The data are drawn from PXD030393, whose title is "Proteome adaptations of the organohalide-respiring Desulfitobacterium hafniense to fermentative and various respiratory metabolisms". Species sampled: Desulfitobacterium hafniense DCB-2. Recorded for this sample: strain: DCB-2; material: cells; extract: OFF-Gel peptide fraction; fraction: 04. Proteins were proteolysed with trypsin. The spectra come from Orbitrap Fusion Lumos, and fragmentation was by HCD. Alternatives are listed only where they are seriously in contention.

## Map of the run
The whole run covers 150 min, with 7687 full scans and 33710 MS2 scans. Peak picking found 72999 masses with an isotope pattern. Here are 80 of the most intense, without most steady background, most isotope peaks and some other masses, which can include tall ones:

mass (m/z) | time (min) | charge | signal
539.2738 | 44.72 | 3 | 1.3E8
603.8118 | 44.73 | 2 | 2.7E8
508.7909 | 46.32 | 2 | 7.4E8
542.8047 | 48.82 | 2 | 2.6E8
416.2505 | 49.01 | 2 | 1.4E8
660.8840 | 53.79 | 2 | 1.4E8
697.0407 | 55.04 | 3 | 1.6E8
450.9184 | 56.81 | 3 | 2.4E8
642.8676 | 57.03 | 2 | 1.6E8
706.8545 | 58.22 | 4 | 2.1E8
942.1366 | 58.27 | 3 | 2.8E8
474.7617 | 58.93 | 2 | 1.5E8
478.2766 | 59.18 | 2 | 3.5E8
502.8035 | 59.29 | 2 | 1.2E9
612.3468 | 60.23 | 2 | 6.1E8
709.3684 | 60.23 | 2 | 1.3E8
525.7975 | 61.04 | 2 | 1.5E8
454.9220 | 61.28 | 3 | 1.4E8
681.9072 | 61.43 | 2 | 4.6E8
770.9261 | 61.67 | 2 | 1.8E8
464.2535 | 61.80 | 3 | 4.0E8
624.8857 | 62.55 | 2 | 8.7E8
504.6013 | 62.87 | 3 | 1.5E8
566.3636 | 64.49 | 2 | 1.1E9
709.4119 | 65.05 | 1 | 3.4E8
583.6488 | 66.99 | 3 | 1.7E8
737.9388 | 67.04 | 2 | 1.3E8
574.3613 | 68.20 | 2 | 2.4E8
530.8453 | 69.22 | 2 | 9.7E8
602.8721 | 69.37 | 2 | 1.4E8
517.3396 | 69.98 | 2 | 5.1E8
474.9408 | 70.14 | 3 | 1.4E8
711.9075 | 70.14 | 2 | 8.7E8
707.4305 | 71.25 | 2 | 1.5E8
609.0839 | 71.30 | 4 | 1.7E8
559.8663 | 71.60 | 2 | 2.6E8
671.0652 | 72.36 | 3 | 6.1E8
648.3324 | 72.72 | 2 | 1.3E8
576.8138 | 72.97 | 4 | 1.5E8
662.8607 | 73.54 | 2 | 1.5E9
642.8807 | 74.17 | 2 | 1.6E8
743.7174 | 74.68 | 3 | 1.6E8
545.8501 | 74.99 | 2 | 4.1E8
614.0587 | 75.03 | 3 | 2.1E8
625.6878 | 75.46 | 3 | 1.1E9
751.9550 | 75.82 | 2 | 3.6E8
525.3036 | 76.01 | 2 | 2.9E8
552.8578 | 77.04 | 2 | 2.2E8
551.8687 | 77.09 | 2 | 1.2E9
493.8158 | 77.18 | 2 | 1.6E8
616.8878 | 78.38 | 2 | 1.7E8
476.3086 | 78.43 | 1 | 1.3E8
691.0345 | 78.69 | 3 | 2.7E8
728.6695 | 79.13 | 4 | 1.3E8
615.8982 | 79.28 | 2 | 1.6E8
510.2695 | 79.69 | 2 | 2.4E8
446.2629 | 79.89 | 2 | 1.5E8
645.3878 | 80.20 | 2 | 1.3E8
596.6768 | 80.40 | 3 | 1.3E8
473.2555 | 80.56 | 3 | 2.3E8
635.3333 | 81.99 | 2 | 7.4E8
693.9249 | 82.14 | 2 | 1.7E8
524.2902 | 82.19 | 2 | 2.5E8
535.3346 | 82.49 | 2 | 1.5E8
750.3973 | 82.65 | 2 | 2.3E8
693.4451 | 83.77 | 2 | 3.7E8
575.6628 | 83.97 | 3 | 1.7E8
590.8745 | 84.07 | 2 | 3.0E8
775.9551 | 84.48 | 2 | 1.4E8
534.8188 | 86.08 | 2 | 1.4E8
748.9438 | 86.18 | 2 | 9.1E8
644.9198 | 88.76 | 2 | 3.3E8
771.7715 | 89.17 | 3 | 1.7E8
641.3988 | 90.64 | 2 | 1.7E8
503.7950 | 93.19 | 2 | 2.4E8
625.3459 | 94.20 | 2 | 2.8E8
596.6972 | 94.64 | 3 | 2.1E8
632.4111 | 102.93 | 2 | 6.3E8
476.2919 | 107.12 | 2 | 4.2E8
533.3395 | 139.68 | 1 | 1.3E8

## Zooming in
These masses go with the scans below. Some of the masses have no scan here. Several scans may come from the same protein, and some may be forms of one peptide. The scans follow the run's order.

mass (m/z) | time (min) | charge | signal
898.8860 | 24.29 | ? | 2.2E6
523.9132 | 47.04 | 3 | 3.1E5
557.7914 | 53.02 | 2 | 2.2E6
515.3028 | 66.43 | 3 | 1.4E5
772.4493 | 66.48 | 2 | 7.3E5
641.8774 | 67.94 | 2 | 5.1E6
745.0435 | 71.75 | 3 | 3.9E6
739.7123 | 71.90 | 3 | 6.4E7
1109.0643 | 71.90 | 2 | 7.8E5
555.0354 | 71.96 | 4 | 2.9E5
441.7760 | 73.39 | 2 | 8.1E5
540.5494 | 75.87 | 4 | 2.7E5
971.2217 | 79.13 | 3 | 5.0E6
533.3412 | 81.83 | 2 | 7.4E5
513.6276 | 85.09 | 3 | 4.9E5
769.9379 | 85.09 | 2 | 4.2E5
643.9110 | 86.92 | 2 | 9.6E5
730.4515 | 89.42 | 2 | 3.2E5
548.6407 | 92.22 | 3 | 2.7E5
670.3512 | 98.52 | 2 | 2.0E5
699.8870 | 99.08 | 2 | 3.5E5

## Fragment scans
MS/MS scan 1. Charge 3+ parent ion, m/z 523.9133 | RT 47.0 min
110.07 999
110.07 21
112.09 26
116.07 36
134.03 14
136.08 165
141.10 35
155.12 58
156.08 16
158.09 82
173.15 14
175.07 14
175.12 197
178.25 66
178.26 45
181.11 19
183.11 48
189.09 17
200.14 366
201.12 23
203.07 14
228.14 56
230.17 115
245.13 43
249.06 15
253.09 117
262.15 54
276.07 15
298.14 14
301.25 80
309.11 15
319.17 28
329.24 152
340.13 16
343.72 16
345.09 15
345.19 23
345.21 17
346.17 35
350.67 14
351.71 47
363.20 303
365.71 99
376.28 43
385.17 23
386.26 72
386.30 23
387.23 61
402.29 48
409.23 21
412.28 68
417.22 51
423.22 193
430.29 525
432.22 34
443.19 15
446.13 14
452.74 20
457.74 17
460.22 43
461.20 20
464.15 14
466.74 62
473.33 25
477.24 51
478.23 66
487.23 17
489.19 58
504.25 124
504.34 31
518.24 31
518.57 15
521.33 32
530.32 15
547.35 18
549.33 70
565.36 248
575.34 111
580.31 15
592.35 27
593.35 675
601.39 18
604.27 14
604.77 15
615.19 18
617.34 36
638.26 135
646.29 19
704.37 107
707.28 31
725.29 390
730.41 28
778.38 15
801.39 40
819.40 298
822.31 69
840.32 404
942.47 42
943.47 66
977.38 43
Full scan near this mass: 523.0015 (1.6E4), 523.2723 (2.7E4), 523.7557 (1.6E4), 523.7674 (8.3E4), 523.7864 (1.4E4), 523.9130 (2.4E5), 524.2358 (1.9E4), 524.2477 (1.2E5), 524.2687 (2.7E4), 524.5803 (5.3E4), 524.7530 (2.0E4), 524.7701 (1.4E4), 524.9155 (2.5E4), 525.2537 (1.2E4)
Top candidate: [TMT6plex]-VTYHDSC[Carbamidomethyl]N[Deamidated]TSR
Conf.: 0.99
Fragment annotation: 175.12 -> y1, 262.15 -> y2, 363.20 -> y3, 478.23 -> y4, 638.26 -> y5, 725.29 -> y6, 840.32 -> y7, 977.38 -> y8, 489.19 -> y8^2+, 329.24 -> b1, 430.29 -> b2, 593.35 -> b3, 730.41 -> b4, 365.71 -> b4^2+, 423.22 -> b5^2+, 466.74 -> b6^2+, 604.27 -> b8^2+, 158.09 -> y1-17, 245.13 -> y2-17, 345.19 -> y3-18, 346.17 -> y3-17, 460.22 -> y4-18, 461.20 -> y4-17, 707.28 -> y6-18, 822.31 -> y7-18, 412.28 -> b2-18, 575.34 -> b3-18, 457.74 -> b6-18^2+, 301.25 -> a1, 402.29 -> a2, 565.36 -> a3, 175.07 -> internal DS-28, 189.09 -> internal TS, 203.07 -> internal DS, 253.09 -> internal HD, 276.07 -> internal C[Carbamidomethyl]N[Deamidated], 340.13 -> internal HDS, 464.15 -> internal SC[Carbamidomethyl]N[Deamidated]T, 110.07 -> H immonium, 112.09 -> R-17 immonium, 136.08 -> Y immonium, 230.17 -> intact tag, 604.77 -> b8^2+ isotope

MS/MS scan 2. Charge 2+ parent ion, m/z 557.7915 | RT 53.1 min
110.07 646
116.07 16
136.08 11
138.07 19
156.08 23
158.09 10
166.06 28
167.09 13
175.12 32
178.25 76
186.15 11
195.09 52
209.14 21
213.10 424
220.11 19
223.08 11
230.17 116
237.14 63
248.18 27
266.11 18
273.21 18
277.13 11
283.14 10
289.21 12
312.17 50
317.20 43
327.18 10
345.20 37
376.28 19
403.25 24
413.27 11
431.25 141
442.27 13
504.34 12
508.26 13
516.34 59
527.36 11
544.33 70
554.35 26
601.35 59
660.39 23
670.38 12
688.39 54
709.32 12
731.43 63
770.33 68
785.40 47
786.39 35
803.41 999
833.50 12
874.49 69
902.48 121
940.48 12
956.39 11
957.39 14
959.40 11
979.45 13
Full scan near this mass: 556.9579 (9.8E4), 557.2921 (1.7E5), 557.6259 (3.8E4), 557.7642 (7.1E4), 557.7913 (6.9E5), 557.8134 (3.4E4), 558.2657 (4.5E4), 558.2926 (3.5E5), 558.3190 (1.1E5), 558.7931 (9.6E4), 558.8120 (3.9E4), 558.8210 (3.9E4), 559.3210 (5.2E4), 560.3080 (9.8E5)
Top candidate: [TMT6plex]-SNLGSDVHG
Conf.: 0.99
Fragment annotation: 213.10 -> y2, 312.17 -> y3, 317.20 -> b1, 431.25 -> b2, 544.33 -> b3, 601.35 -> b4, 688.39 -> b5, 803.41 -> b6, 902.48 -> b7, 195.09 -> y2-18, 670.38 -> b5-18, 785.40 -> b6-18, 786.39 -> b6-17, 289.21 -> a1, 403.25 -> a2, 516.34 -> a3, 660.39 -> a5, 874.49 -> a7, 209.14 -> internal VH-28, 237.14 -> internal VH, 110.07 -> H immonium, 230.17 -> intact tag

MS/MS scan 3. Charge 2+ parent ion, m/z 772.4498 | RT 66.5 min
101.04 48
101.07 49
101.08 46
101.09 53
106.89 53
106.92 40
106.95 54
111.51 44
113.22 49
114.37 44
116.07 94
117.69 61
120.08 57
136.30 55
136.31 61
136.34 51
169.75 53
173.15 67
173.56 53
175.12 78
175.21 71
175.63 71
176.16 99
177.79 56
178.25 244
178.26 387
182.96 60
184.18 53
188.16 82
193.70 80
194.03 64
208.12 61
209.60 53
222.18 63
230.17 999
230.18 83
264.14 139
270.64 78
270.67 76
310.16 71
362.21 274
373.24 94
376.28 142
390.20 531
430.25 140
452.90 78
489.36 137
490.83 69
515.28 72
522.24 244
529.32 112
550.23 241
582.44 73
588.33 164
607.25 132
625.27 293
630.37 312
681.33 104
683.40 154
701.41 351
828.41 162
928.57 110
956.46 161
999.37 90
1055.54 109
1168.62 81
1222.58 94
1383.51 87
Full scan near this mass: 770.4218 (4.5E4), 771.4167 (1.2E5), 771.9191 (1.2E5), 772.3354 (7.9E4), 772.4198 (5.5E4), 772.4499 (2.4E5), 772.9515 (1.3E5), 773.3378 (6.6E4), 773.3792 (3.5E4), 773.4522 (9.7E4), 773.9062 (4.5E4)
Top candidate: [TMT6plex]-GNNTPDQVIK[TMT6plex]
Conf.: 0.90
Fragment annotation: 376.28 -> y1, 489.36 -> y2, 928.57 -> y6, 515.28 -> b3, 828.41 -> b6, 956.46 -> b7, 1055.54 -> b8, 1168.62 -> b9, 373.24 -> a2, 230.17 -> intact tag

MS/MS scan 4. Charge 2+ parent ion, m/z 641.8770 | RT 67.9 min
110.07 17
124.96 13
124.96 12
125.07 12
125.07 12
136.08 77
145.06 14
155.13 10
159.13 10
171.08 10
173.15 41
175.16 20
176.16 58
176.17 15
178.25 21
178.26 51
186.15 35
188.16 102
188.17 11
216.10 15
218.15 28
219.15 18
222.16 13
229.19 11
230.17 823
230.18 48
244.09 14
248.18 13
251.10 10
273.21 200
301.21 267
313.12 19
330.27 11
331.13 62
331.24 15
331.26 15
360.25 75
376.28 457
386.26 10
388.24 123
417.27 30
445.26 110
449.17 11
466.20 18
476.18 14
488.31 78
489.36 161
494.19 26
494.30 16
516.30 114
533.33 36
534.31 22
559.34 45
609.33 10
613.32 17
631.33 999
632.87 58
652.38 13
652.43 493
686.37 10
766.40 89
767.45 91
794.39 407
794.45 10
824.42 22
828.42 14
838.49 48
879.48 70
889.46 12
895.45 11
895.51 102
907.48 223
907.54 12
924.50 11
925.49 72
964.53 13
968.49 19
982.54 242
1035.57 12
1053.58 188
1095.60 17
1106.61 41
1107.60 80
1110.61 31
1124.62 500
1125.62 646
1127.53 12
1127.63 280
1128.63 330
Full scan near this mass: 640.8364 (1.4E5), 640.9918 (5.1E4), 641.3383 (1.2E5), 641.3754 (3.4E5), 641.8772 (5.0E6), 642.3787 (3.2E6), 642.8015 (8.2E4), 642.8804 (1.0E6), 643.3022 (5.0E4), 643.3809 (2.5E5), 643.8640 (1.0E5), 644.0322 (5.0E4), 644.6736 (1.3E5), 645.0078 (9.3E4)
Top candidate: [TMT6plex]-ASGADYIK[TMT6plex]
Conf.: 0.99
Fragment annotation: 376.28 -> y1, 489.36 -> y2, 652.43 -> y3, 767.45 -> y4, 838.49 -> y5, 895.51 -> y6, 982.54 -> y7, 301.21 -> b1, 388.24 -> b2, 445.26 -> b3, 516.30 -> b4, 631.33 -> b5, 794.39 -> b6, 907.48 -> b7, 964.53 -> y7-18, 613.32 -> b5-18, 889.46 -> b7-18, 273.21 -> a1, 360.25 -> a2, 417.27 -> a3, 488.31 -> a4, 766.40 -> a6, 879.48 -> a7, 632.87 -> prec-18^2+, 145.06 -> internal SG, 216.10 -> internal SGA, 244.09 -> internal GAD, 331.13 -> internal SGAD, 136.08 -> Y immonium, 230.17 -> intact tag

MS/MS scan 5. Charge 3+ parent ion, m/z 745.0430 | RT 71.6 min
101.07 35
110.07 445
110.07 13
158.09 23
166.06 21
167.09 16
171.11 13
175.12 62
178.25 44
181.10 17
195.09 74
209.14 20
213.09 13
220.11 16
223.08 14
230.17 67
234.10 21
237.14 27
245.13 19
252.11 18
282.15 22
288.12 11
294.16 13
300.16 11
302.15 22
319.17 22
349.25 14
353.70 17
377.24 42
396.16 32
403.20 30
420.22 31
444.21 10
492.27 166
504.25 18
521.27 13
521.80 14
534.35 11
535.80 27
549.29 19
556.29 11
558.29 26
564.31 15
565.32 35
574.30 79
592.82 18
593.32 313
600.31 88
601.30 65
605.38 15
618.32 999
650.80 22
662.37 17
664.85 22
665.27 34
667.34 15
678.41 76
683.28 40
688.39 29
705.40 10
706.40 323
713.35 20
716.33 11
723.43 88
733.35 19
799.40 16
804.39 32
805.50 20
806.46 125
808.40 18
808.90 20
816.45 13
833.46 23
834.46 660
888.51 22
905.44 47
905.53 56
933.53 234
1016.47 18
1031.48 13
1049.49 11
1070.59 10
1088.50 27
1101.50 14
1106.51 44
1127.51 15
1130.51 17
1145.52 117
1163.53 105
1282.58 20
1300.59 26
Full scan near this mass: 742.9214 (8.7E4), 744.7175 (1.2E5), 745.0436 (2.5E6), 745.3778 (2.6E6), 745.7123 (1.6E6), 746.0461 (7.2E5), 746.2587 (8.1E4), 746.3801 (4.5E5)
Top candidate: not identified

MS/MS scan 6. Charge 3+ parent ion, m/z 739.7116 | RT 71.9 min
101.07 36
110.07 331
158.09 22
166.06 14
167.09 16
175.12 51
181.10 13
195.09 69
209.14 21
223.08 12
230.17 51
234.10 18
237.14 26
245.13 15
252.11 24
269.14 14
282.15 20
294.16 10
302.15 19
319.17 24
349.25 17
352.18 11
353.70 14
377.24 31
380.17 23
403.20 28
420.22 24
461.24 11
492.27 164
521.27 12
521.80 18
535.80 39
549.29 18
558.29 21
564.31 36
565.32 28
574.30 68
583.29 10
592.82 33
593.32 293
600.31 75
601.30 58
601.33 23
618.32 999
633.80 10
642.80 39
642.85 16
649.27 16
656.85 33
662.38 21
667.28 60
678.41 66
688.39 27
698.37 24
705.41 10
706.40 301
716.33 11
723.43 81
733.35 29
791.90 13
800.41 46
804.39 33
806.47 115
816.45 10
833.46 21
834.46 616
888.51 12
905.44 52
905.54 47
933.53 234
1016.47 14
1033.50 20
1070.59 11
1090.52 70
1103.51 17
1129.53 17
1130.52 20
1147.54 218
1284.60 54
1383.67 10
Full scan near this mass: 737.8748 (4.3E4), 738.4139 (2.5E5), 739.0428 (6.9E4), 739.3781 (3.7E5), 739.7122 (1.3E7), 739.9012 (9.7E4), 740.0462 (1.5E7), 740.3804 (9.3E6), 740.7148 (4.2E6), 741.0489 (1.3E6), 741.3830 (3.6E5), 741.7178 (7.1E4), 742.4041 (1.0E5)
Top candidate: [TMT6plex]-FDTLQVHGGQTADPTTGSR
Conf.: 0.99
Fragment annotation: 175.12 -> y1, 319.17 -> y3, 420.22 -> y4, 521.27 -> y5, 618.32 -> y6, 733.35 -> y7, 804.39 -> y8, 905.44 -> y9, 1033.50 -> y10, 1090.52 -> y11, 1147.54 -> y12, 1284.60 -> y13, 642.80 -> y13^2+, 1383.67 -> y14, 377.24 -> b1, 492.27 -> b2, 593.32 -> b3, 706.40 -> b4, 834.46 -> b5, 933.53 -> b6, 1070.59 -> b7, 535.80 -> b7^2+, 564.31 -> b8^2+, 592.82 -> b9^2+, 656.85 -> b10^2+, 800.41 -> b13^2+, 158.09 -> y1-17, 245.13 -> y2-17, 302.15 -> y3-17, 403.20 -> y4-17, 600.31 -> y6-18, 601.30 -> y6-17, 716.33 -> y7-17, 1016.47 -> y10-17, 1129.53 -> y12-18, 1130.52 -> y12-17, 633.80 -> y13-18^2+, 688.39 -> b4-18, 816.45 -> b5-18, 698.37 -> b11-18^2+, 791.90 -> b13-17^2+, 349.25 -> a1, 565.32 -> a3, 678.41 -> a4, 806.47 -> a5, 905.54 -> a6, 167.09 -> internal HG-28, 195.09 -> internal HG, 209.14 -> internal VH-28, 237.14 -> internal VH, 252.11 -> internal HGG, 294.16 -> internal VHG, 380.17 -> internal HGGQ, 101.07 -> Q immonium, 110.07 -> H immonium, 230.17 -> intact tag

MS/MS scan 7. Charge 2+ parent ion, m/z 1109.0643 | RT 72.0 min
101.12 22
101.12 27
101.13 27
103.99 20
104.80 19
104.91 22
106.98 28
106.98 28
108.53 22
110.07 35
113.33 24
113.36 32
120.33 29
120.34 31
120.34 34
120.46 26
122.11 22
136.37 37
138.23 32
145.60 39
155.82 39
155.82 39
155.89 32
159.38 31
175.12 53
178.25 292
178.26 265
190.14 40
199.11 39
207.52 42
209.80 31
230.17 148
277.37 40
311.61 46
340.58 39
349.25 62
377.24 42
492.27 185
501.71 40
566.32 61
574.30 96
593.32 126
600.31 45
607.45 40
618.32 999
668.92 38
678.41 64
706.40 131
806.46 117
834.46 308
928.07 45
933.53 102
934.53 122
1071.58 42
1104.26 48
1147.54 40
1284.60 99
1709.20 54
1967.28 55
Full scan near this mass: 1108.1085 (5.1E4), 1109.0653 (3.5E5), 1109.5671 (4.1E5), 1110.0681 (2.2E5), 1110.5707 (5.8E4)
Same neutral mass as scan 6, in a different charge state and at about the same time. Recurring here: scan 6's b3, b4, b5, b6, y1, y6, y12 and y13.
Top candidate: [TMT6plex]-FDTLQVHGGQTADPTTGSR
Conf.: 0.99
Fragment annotation: 175.12 -> y1, 618.32 -> y6, 1147.54 -> y12, 1284.60 -> y13, 377.24 -> b1, 492.27 -> b2, 593.32 -> b3, 706.40 -> b4, 834.46 -> b5, 933.53 -> b6, 600.31 -> y6-18, 349.25 -> a1, 678.41 -> a4, 806.46 -> a5, 199.11 -> internal PT, 110.07 -> H immonium, 230.17 -> intact tag, 934.53 -> b6 isotope

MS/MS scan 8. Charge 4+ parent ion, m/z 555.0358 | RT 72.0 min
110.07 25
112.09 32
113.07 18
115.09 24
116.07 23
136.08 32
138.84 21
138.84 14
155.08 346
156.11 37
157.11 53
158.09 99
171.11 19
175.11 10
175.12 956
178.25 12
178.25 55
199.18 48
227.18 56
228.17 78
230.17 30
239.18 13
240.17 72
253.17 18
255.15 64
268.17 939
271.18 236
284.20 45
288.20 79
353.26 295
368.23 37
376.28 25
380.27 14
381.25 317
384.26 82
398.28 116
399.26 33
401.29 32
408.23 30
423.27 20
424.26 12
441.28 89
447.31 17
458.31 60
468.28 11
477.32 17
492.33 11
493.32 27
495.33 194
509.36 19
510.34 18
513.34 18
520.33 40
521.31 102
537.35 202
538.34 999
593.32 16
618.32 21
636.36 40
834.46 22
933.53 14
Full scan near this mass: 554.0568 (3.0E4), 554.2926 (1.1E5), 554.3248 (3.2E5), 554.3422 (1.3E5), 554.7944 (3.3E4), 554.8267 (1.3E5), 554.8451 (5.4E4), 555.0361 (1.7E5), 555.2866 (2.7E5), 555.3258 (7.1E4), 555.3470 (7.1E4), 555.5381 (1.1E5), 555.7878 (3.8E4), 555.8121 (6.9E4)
Same neutral mass as scan 7, in a different charge state and at about the same time. Recurring here: that scan's b3, b5, b6, y1 and y6.
Top candidate: [TMT6plex]-FDTLQVHGGQTADPTTGSR
Conf.: 0.90
Fragment annotation: 175.12 -> y1, 618.32 -> y6, 593.32 -> b3, 834.46 -> b5, 933.53 -> b6, 157.11 -> y1-18, 158.09 -> y1-17, 110.07 -> H immonium, 112.09 -> R-17 immonium, 230.17 -> intact tag

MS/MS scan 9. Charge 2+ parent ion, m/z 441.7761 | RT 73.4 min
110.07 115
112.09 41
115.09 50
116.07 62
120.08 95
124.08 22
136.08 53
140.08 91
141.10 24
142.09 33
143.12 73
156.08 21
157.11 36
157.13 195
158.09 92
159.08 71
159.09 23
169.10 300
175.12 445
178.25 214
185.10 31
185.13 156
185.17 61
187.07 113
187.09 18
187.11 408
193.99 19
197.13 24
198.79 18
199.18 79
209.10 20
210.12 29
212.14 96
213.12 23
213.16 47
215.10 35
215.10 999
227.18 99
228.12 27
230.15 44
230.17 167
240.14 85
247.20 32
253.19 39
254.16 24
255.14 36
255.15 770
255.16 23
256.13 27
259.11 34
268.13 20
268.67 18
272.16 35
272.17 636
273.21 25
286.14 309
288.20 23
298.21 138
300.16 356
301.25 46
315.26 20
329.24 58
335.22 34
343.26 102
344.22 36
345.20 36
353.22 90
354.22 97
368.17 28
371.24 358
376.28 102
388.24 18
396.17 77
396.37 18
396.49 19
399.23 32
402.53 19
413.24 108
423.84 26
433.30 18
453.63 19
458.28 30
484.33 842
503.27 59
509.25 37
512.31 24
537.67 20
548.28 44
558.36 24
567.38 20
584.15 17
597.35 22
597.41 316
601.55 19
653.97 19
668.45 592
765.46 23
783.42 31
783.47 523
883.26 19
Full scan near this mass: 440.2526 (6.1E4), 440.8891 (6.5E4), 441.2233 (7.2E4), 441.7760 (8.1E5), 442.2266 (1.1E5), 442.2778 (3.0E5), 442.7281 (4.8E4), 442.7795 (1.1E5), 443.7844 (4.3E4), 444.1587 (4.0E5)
Top candidate: VDALLVPR
Conf.: 0.99
Fragment annotation: 175.12 -> y1, 272.17 -> y2, 371.24 -> y3, 484.33 -> y4, 597.41 -> y5, 668.45 -> y6, 783.47 -> y7, 215.10 -> b2, 286.14 -> b3, 399.23 -> b4, 512.31 -> b5, 157.11 -> y1-18, 158.09 -> y1-17, 254.16 -> y2-18, 255.15 -> y2-17, 354.22 -> y3-17, 765.46 -> y7-18, 268.13 -> b3-18, 187.11 -> a2, 157.13 -> internal AL-28, 159.08 -> internal DA-28, 185.13 -> internal AL, 185.17 -> internal LV-28, 187.07 -> internal DA, 197.13 -> internal VP, 199.18 -> internal LL-28, 213.16 -> internal LV, 227.18 -> internal LL, 298.21 -> internal ALL, 300.16 -> internal DAL, 413.24 -> internal DALL, 112.09 -> R-17 immonium

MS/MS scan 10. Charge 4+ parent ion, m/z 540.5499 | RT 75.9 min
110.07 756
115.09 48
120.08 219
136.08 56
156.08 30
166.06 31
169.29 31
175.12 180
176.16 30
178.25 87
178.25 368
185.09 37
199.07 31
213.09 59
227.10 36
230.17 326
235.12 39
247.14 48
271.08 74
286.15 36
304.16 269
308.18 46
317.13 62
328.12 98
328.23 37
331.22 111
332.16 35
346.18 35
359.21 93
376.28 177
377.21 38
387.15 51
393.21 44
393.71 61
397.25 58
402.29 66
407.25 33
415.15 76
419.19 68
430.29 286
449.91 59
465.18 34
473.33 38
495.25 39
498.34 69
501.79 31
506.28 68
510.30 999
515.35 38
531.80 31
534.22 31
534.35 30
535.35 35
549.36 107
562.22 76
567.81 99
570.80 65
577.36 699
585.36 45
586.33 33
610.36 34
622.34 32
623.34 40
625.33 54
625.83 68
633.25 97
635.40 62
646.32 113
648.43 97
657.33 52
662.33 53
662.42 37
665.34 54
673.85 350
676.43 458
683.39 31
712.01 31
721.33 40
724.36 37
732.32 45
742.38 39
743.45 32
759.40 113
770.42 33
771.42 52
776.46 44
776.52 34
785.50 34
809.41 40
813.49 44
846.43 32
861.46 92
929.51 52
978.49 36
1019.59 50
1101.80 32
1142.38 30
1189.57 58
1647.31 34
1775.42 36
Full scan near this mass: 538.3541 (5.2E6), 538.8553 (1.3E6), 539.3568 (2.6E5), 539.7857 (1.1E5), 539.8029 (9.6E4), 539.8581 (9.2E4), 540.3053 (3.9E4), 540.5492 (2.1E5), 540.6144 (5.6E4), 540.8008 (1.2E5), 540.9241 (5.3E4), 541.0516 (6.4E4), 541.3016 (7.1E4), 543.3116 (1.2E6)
Top candidate: [TMT6plex]-TVFVHPDDPENFRK[TMT6plex]
Conf.: 0.99
Fragment annotation: 376.28 -> y1, 397.25 -> y4^2+, 1019.59 -> y6, 510.30 -> y6^2+, 567.81 -> y7^2+, 625.33 -> y8^2+, 673.85 -> y9^2+, 742.38 -> y10^2+, 495.25 -> y10^3+, 331.22 -> b1, 430.29 -> b2, 577.36 -> b3, 676.43 -> b4, 813.49 -> b5, 407.25 -> b5^2+, 570.80 -> b8^2+, 515.35 -> y2-17, 662.42 -> y3-17, 776.46 -> y4-17, 501.79 -> y6-17^2+, 665.34 -> y9-17^2+, 402.29 -> a2, 549.36 -> a3, 648.43 -> a4, 785.50 -> a5, 185.09 -> internal PD-28, 213.09 -> internal PD, 227.10 -> internal PE, 235.12 -> internal HP, 247.14 -> internal VF, 328.12 -> internal PDD, 465.18 -> internal HPDD, 110.07 -> H immonium, 120.08 -> F immonium, 230.17 -> intact tag, 625.83 -> y8^2+ isotope

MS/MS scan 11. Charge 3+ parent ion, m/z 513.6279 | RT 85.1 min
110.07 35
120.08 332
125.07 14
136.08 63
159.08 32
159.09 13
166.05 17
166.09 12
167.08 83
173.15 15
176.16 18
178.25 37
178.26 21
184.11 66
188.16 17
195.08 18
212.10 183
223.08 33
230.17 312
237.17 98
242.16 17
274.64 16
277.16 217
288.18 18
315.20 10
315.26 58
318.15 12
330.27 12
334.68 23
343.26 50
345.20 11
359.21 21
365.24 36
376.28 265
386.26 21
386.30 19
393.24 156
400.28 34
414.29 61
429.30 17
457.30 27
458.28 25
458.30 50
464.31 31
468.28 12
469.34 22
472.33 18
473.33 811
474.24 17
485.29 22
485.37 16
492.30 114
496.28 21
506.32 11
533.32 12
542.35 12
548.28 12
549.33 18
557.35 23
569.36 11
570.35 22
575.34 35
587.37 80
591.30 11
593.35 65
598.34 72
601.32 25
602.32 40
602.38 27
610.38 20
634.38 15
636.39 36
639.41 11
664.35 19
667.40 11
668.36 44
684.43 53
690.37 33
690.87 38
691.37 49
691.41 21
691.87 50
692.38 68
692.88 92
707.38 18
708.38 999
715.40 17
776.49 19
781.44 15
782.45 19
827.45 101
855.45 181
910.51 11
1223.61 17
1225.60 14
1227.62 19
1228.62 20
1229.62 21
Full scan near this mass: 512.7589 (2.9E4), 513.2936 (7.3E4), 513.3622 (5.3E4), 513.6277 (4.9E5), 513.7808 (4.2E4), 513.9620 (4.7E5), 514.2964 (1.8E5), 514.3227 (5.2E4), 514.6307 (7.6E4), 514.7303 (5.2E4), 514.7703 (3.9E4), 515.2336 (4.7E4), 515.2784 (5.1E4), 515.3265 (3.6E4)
Top candidate: [TMT6plex]-YVTDFPNPK[TMT6plex]
Conf.: 0.99
Fragment annotation: 376.28 -> y1, 473.33 -> y2, 237.17 -> y2^2+, 587.37 -> y3, 684.43 -> y4, 393.24 -> b1, 492.30 -> b2, 593.35 -> b3, 708.38 -> b4, 855.45 -> b5, 569.36 -> y3-18, 570.35 -> y3-17, 667.40 -> y4-17, 575.34 -> b3-18, 690.37 -> b4-18, 365.24 -> a1, 464.31 -> a2, 827.45 -> a5, 184.11 -> internal PN-28, 212.10 -> internal PN, 120.08 -> F immonium, 136.08 -> Y immonium, 230.17 -> intact tag

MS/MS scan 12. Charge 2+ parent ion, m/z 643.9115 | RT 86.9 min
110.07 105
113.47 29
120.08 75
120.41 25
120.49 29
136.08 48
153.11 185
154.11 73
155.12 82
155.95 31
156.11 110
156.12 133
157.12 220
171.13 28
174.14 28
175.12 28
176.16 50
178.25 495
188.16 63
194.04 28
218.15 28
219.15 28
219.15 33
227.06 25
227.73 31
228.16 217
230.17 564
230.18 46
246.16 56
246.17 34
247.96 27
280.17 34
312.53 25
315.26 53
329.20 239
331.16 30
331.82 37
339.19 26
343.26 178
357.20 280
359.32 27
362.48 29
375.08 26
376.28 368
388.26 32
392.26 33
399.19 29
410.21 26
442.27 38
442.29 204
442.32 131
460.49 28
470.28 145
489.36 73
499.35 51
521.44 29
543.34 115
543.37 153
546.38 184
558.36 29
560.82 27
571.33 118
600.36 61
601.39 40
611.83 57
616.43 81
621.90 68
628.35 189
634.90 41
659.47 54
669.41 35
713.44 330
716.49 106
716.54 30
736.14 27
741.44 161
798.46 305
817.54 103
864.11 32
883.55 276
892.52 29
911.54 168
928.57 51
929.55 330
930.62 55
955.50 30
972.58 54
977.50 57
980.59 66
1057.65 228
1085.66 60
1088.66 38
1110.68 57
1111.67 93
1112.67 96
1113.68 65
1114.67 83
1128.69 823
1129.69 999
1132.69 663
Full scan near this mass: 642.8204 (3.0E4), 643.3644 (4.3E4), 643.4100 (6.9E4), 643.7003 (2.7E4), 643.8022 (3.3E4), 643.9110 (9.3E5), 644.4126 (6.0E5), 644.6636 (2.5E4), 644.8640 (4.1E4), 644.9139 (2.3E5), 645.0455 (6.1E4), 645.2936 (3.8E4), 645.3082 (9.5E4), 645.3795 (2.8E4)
Top candidate: [TMT6plex]-TAPEIVAK[TMT6plex]
Conf.: 0.75
Fragment annotation: 376.28 -> y1, 546.38 -> y3, 659.47 -> y4, 628.35 -> b4, 741.44 -> b5, 911.54 -> b7, 600.36 -> a4, 713.44 -> a5, 883.55 -> a7, 634.90 -> prec-18^2+, 230.17 -> intact tag

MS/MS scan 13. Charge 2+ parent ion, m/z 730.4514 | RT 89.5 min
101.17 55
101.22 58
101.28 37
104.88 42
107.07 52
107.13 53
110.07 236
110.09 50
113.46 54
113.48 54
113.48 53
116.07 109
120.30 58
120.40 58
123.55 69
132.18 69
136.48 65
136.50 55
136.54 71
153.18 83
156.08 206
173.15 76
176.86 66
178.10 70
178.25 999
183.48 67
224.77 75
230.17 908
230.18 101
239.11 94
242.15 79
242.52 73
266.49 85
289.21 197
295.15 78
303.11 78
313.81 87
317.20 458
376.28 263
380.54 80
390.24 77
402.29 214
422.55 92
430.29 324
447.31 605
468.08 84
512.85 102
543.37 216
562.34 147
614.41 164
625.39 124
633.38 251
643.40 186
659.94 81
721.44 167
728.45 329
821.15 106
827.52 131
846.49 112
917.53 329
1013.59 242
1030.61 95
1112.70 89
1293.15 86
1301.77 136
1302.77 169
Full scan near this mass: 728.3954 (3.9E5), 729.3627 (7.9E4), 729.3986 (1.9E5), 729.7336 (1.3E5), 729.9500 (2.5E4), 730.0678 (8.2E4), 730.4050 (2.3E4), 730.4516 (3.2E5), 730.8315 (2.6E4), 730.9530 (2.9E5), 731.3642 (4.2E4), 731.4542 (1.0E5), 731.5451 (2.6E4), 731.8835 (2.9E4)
Top candidate: [TMT6plex]-SLLANVADAK[TMT6plex]
Conf.: 0.99
Fragment annotation: 376.28 -> y1, 447.31 -> y2, 562.34 -> y3, 633.38 -> y4, 846.49 -> y6, 917.53 -> y7, 1030.61 -> y8, 317.20 -> b1, 430.29 -> b2, 543.37 -> b3, 614.41 -> b4, 728.45 -> b5, 827.52 -> b6, 1013.59 -> b8, 289.21 -> a1, 402.29 -> a2, 721.44 -> prec-18^2+, 230.17 -> intact tag

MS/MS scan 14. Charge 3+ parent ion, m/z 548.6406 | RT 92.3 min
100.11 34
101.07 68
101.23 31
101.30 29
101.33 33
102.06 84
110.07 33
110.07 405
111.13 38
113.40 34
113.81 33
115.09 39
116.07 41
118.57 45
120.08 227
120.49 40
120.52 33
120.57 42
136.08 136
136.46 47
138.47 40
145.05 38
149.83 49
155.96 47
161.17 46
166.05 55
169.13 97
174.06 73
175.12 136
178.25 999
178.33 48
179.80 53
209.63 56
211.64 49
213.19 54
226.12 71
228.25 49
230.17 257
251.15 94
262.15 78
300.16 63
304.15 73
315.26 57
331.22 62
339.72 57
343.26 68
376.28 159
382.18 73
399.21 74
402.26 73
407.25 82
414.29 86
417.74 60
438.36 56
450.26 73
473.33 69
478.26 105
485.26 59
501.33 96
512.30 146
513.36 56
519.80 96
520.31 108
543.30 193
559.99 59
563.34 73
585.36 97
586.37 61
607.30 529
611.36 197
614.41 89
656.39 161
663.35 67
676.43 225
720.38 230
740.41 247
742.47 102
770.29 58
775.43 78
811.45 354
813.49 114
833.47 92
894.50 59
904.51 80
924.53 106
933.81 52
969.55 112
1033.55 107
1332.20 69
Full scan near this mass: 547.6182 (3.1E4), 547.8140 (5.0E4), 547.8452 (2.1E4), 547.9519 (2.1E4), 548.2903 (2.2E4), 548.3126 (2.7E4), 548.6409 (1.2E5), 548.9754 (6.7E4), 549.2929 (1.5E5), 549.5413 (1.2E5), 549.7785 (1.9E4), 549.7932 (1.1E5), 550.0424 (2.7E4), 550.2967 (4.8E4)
Top candidate: [TMT6plex]-TM[Oxidation]ELLAEVIHSR
Conf.: 0.99
Fragment annotation: 175.12 -> y1, 262.15 -> y2, 399.21 -> y3, 512.30 -> y4, 611.36 -> y5, 740.41 -> y6, 811.45 -> y7, 924.53 -> y8, 331.22 -> b1, 478.26 -> b2, 607.30 -> b3, 720.38 -> b4, 833.47 -> b5, 904.51 -> b6, 1033.55 -> b7, 382.18 -> y3-17, 543.30 -> b3-64, 656.39 -> b4-64, 969.55 -> b7-64, 450.26 -> a2, 300.16 -> internal AEV, 102.06 -> E immonium, 110.07 -> H immonium, 230.17 -> intact tag

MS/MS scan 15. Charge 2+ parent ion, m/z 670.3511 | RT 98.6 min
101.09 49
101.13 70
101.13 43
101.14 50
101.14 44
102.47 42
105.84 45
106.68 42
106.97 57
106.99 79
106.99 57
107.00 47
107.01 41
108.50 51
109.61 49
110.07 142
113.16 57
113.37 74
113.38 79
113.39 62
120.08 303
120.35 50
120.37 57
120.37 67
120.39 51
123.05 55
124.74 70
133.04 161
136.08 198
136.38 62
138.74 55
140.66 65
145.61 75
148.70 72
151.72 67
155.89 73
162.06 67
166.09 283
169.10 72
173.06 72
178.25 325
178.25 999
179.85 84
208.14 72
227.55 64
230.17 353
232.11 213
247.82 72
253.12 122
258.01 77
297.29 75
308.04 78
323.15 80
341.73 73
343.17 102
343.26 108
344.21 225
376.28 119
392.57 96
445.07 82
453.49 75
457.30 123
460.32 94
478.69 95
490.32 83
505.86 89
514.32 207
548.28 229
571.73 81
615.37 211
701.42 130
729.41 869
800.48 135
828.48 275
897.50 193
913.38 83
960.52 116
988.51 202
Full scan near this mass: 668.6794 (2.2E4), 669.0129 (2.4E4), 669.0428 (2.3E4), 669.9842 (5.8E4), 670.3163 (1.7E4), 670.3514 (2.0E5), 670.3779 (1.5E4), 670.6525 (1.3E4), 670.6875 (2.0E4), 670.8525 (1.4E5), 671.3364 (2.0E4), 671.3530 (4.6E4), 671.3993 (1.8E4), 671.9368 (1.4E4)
Top candidate: [TMT6plex]-NIGTNVC[Carbamidomethyl]VSF
Conf.: 0.99
Fragment annotation: 166.09 -> y1, 253.12 -> y2, 344.21 -> b1, 457.30 -> b2, 514.32 -> b3, 615.37 -> b4, 729.41 -> b5, 828.48 -> b6, 988.51 -> b7, 701.42 -> a5, 800.48 -> a6, 960.52 -> a7, 120.08 -> F immonium, 133.04 -> C(cam) immonium, 230.17 -> intact tag

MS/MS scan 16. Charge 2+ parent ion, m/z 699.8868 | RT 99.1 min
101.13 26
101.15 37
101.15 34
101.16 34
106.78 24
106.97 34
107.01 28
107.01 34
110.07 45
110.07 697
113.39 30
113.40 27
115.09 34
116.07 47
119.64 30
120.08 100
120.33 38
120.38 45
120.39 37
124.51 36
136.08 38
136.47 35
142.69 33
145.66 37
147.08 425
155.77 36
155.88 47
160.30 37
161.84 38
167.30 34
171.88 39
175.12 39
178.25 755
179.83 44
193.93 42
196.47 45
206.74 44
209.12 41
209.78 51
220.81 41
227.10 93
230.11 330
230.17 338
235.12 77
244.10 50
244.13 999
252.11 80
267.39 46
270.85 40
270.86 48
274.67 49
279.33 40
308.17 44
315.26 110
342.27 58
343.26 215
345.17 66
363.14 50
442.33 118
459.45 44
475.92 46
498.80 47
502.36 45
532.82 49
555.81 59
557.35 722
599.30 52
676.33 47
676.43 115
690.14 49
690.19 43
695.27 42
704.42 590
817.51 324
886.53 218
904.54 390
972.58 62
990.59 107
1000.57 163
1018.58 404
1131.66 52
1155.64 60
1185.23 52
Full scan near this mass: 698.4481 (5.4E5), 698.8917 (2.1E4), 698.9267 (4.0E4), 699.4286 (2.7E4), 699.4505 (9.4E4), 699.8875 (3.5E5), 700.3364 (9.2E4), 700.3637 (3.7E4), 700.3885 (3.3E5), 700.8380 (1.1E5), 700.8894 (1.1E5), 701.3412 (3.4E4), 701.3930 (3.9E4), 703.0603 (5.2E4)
Top candidate: [TMT6plex]-IVDFLSNHPQ
Conf.: 0.99
Fragment annotation: 147.08 -> y1, 244.13 -> y2, 343.26 -> b1, 442.33 -> b2, 557.35 -> b3, 704.42 -> b4, 817.51 -> b5, 904.54 -> b6, 1018.58 -> b7, 1155.64 -> b8, 227.10 -> y2-17, 886.53 -> b6-18, 1000.57 -> b7-18, 315.26 -> a1, 676.43 -> a4, 990.59 -> a7, 235.12 -> internal HP, 252.11 -> internal NH, 110.07 -> H immonium, 120.08 -> F immonium, 230.17 -> intact tag

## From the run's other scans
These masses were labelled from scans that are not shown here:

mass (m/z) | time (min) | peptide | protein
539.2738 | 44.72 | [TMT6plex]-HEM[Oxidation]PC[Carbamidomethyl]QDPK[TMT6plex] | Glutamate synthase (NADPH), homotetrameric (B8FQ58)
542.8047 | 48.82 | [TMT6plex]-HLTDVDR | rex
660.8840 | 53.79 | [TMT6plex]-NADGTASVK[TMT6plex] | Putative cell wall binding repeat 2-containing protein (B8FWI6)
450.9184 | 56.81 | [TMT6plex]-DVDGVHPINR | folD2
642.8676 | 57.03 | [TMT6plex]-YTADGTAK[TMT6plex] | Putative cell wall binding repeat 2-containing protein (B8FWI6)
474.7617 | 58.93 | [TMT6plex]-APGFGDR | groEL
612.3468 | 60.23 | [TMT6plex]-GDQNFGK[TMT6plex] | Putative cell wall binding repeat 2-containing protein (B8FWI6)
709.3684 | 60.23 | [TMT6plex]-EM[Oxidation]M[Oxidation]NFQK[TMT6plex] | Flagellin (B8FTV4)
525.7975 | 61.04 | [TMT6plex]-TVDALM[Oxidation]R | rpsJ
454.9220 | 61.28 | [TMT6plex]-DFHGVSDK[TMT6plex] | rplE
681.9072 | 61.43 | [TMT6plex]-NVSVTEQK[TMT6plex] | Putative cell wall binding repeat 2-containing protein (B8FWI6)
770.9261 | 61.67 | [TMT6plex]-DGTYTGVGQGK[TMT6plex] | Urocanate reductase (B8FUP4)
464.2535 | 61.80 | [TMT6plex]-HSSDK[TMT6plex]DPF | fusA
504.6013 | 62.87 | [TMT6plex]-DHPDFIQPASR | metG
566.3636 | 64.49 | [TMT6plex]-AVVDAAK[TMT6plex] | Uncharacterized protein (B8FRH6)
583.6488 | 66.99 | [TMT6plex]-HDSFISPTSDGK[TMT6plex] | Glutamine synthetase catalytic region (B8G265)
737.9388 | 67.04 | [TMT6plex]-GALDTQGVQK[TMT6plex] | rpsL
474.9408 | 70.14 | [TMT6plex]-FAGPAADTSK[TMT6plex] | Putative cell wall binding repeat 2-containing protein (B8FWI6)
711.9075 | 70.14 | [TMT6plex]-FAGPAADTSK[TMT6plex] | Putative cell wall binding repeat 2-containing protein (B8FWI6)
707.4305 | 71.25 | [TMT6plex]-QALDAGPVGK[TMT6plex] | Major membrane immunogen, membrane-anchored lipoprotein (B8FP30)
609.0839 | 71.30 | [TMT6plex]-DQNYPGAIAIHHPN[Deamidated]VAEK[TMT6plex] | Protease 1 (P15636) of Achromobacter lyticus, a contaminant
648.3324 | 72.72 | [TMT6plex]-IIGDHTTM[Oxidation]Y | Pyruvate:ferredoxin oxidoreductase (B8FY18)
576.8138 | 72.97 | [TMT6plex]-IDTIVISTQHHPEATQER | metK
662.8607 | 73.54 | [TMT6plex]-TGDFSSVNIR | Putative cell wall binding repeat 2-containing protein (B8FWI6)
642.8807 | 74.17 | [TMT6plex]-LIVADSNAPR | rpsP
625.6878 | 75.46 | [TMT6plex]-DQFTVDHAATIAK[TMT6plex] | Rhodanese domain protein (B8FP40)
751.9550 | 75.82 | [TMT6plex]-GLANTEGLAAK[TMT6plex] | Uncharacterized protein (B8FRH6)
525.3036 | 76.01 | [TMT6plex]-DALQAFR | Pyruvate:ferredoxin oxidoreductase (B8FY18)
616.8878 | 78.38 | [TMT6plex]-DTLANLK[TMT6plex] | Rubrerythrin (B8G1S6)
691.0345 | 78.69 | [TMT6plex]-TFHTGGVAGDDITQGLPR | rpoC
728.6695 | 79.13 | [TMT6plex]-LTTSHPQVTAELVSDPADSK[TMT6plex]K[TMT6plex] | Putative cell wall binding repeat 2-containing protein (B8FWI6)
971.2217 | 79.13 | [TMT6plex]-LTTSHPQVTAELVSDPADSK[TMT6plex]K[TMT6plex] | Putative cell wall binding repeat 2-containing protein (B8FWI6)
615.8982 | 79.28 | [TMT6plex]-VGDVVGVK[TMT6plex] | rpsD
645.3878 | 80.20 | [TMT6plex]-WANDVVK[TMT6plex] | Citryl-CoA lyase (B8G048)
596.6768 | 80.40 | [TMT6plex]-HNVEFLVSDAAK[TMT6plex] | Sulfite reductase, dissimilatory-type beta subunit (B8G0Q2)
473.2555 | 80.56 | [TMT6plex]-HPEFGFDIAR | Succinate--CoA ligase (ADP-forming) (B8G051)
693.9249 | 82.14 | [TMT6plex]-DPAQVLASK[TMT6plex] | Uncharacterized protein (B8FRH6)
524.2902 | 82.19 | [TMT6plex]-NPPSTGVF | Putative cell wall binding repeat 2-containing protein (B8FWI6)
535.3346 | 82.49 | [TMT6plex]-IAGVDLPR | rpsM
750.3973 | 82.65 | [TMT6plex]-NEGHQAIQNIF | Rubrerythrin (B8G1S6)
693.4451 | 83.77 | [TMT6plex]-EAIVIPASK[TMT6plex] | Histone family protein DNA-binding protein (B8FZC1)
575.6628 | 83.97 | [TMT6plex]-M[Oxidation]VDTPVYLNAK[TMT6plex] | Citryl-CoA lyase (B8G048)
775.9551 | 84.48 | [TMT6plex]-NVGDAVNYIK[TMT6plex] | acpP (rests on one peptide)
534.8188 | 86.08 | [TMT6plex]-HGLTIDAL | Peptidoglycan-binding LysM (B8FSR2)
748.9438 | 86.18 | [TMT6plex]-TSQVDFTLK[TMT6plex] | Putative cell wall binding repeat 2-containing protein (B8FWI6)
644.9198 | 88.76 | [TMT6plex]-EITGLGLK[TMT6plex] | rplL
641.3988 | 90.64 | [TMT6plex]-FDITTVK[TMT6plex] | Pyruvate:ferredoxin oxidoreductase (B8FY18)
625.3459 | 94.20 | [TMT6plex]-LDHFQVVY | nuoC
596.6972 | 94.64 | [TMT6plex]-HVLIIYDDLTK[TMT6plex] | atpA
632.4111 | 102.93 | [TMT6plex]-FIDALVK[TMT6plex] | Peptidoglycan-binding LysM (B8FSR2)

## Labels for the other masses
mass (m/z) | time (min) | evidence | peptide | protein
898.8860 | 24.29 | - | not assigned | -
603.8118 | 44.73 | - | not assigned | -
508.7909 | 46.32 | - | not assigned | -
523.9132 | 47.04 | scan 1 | [TMT6plex]-VTYHDSC[Carbamidomethyl]N[Deamidated]TSR | 4Fe-4S ferredoxin, iron-sulfur binding (B8G0Q6)
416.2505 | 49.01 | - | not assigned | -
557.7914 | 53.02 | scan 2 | [TMT6plex]-SNLGSDVHG | Metal dependent phosphohydrolase (B8G0A1)
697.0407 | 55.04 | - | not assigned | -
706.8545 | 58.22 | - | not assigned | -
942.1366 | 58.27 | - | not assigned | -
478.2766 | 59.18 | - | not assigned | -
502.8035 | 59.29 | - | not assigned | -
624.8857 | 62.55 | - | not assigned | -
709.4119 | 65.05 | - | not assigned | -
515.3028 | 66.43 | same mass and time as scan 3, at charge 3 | [TMT6plex]-GNNTPDQVIK[TMT6plex] | Metal dependent phosphohydrolase (B8G0A1)
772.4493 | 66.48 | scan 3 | [TMT6plex]-GNNTPDQVIK[TMT6plex] | Metal dependent phosphohydrolase (B8G0A1)
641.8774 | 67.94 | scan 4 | [TMT6plex]-ASGADYIK[TMT6plex] | deoC
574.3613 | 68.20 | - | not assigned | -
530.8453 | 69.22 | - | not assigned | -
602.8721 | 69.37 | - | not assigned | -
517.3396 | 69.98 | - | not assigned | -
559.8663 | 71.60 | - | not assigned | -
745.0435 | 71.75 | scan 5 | not assigned | -
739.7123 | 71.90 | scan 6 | [TMT6plex]-FDTLQVHGGQTADPTTGSR | O-acetylhomoserine/O-acetylserine sulfhydrylase (B8G0Z0)
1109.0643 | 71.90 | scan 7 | [TMT6plex]-FDTLQVHGGQTADPTTGSR | O-acetylhomoserine/O-acetylserine sulfhydrylase (B8G0Z0)
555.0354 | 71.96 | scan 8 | [TMT6plex]-FDTLQVHGGQTADPTTGSR | O-acetylhomoserine/O-acetylserine sulfhydrylase (B8G0Z0)
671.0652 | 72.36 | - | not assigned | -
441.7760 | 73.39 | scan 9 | VDALLVPR | Dinitrogenase iron-molybdenum cofactor biosynthesis protein (B8FRA7)
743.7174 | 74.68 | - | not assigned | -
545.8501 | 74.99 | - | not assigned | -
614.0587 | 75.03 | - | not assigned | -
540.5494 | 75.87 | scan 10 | [TMT6plex]-TVFVHPDDPENFRK[TMT6plex] | O-acetylhomoserine/O-acetylserine sulfhydrylase (B8G0Z0)
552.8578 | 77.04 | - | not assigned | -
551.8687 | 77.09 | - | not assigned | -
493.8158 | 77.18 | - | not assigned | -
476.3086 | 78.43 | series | likely an ethoxylated polymer, one of a series 44.026 Da apart in neutral mass | -
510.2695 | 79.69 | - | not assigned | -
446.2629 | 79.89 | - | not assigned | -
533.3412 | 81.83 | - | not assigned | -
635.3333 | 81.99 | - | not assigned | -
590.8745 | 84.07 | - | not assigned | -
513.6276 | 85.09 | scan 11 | [TMT6plex]-YVTDFPNPK[TMT6plex] | D-3-phosphoglycerate dehydrogenase (B8FWT1)
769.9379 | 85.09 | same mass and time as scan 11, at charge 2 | [TMT6plex]-YVTDFPNPK[TMT6plex] | D-3-phosphoglycerate dehydrogenase (B8FWT1)
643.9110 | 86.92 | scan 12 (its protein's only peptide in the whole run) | [TMT6plex]-TAPEIVAK[TMT6plex] (uncertain) | Anaerobic dimethyl sulfoxide reductase subunit C (B8G220), if the peptide is right (rests on one peptide)
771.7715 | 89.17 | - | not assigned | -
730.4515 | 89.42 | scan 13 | [TMT6plex]-SLLANVADAK[TMT6plex] | O-acetylhomoserine/O-acetylserine sulfhydrylase (B8G0Z0)
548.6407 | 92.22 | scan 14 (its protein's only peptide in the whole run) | [TMT6plex]-TM[Oxidation]ELLAEVIHSR | hisI (rests on one peptide)
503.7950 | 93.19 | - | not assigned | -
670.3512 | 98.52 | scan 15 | [TMT6plex]-NIGTNVC[Carbamidomethyl]VSF | Dinitrogenase iron-molybdenum cofactor biosynthesis protein (B8FRA7)
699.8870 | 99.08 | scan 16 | [TMT6plex]-IVDFLSNHPQ | O-acetylhomoserine/O-acetylserine sulfhydrylase (B8G0Z0)
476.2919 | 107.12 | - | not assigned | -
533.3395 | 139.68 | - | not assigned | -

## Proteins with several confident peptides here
- Scans 2 and 3: 2 peptides of Metal dependent phosphohydrolase (Dhaf_3139, B8G0A1). These scans cover residues 226-235 and 381-389 of its 389 residues.
- Scans 6, 7, 8, 10, 13 and 16: 4 peptides of O-acetylhomoserine/O-acetylserine sulfhydrylase (Dhaf_1146, B8G0Z0). These scans cover residues 8-26, 130-143, 305-314 and 366-375 of its 429 residues.
- Scans 9 and 15: 2 peptides of Dinitrogenase iron-molybdenum cofactor biosynthesis protein (Dhaf_1982, B8FRA7). These scans cover residues 11-20 and 63-70 of its 122 residues.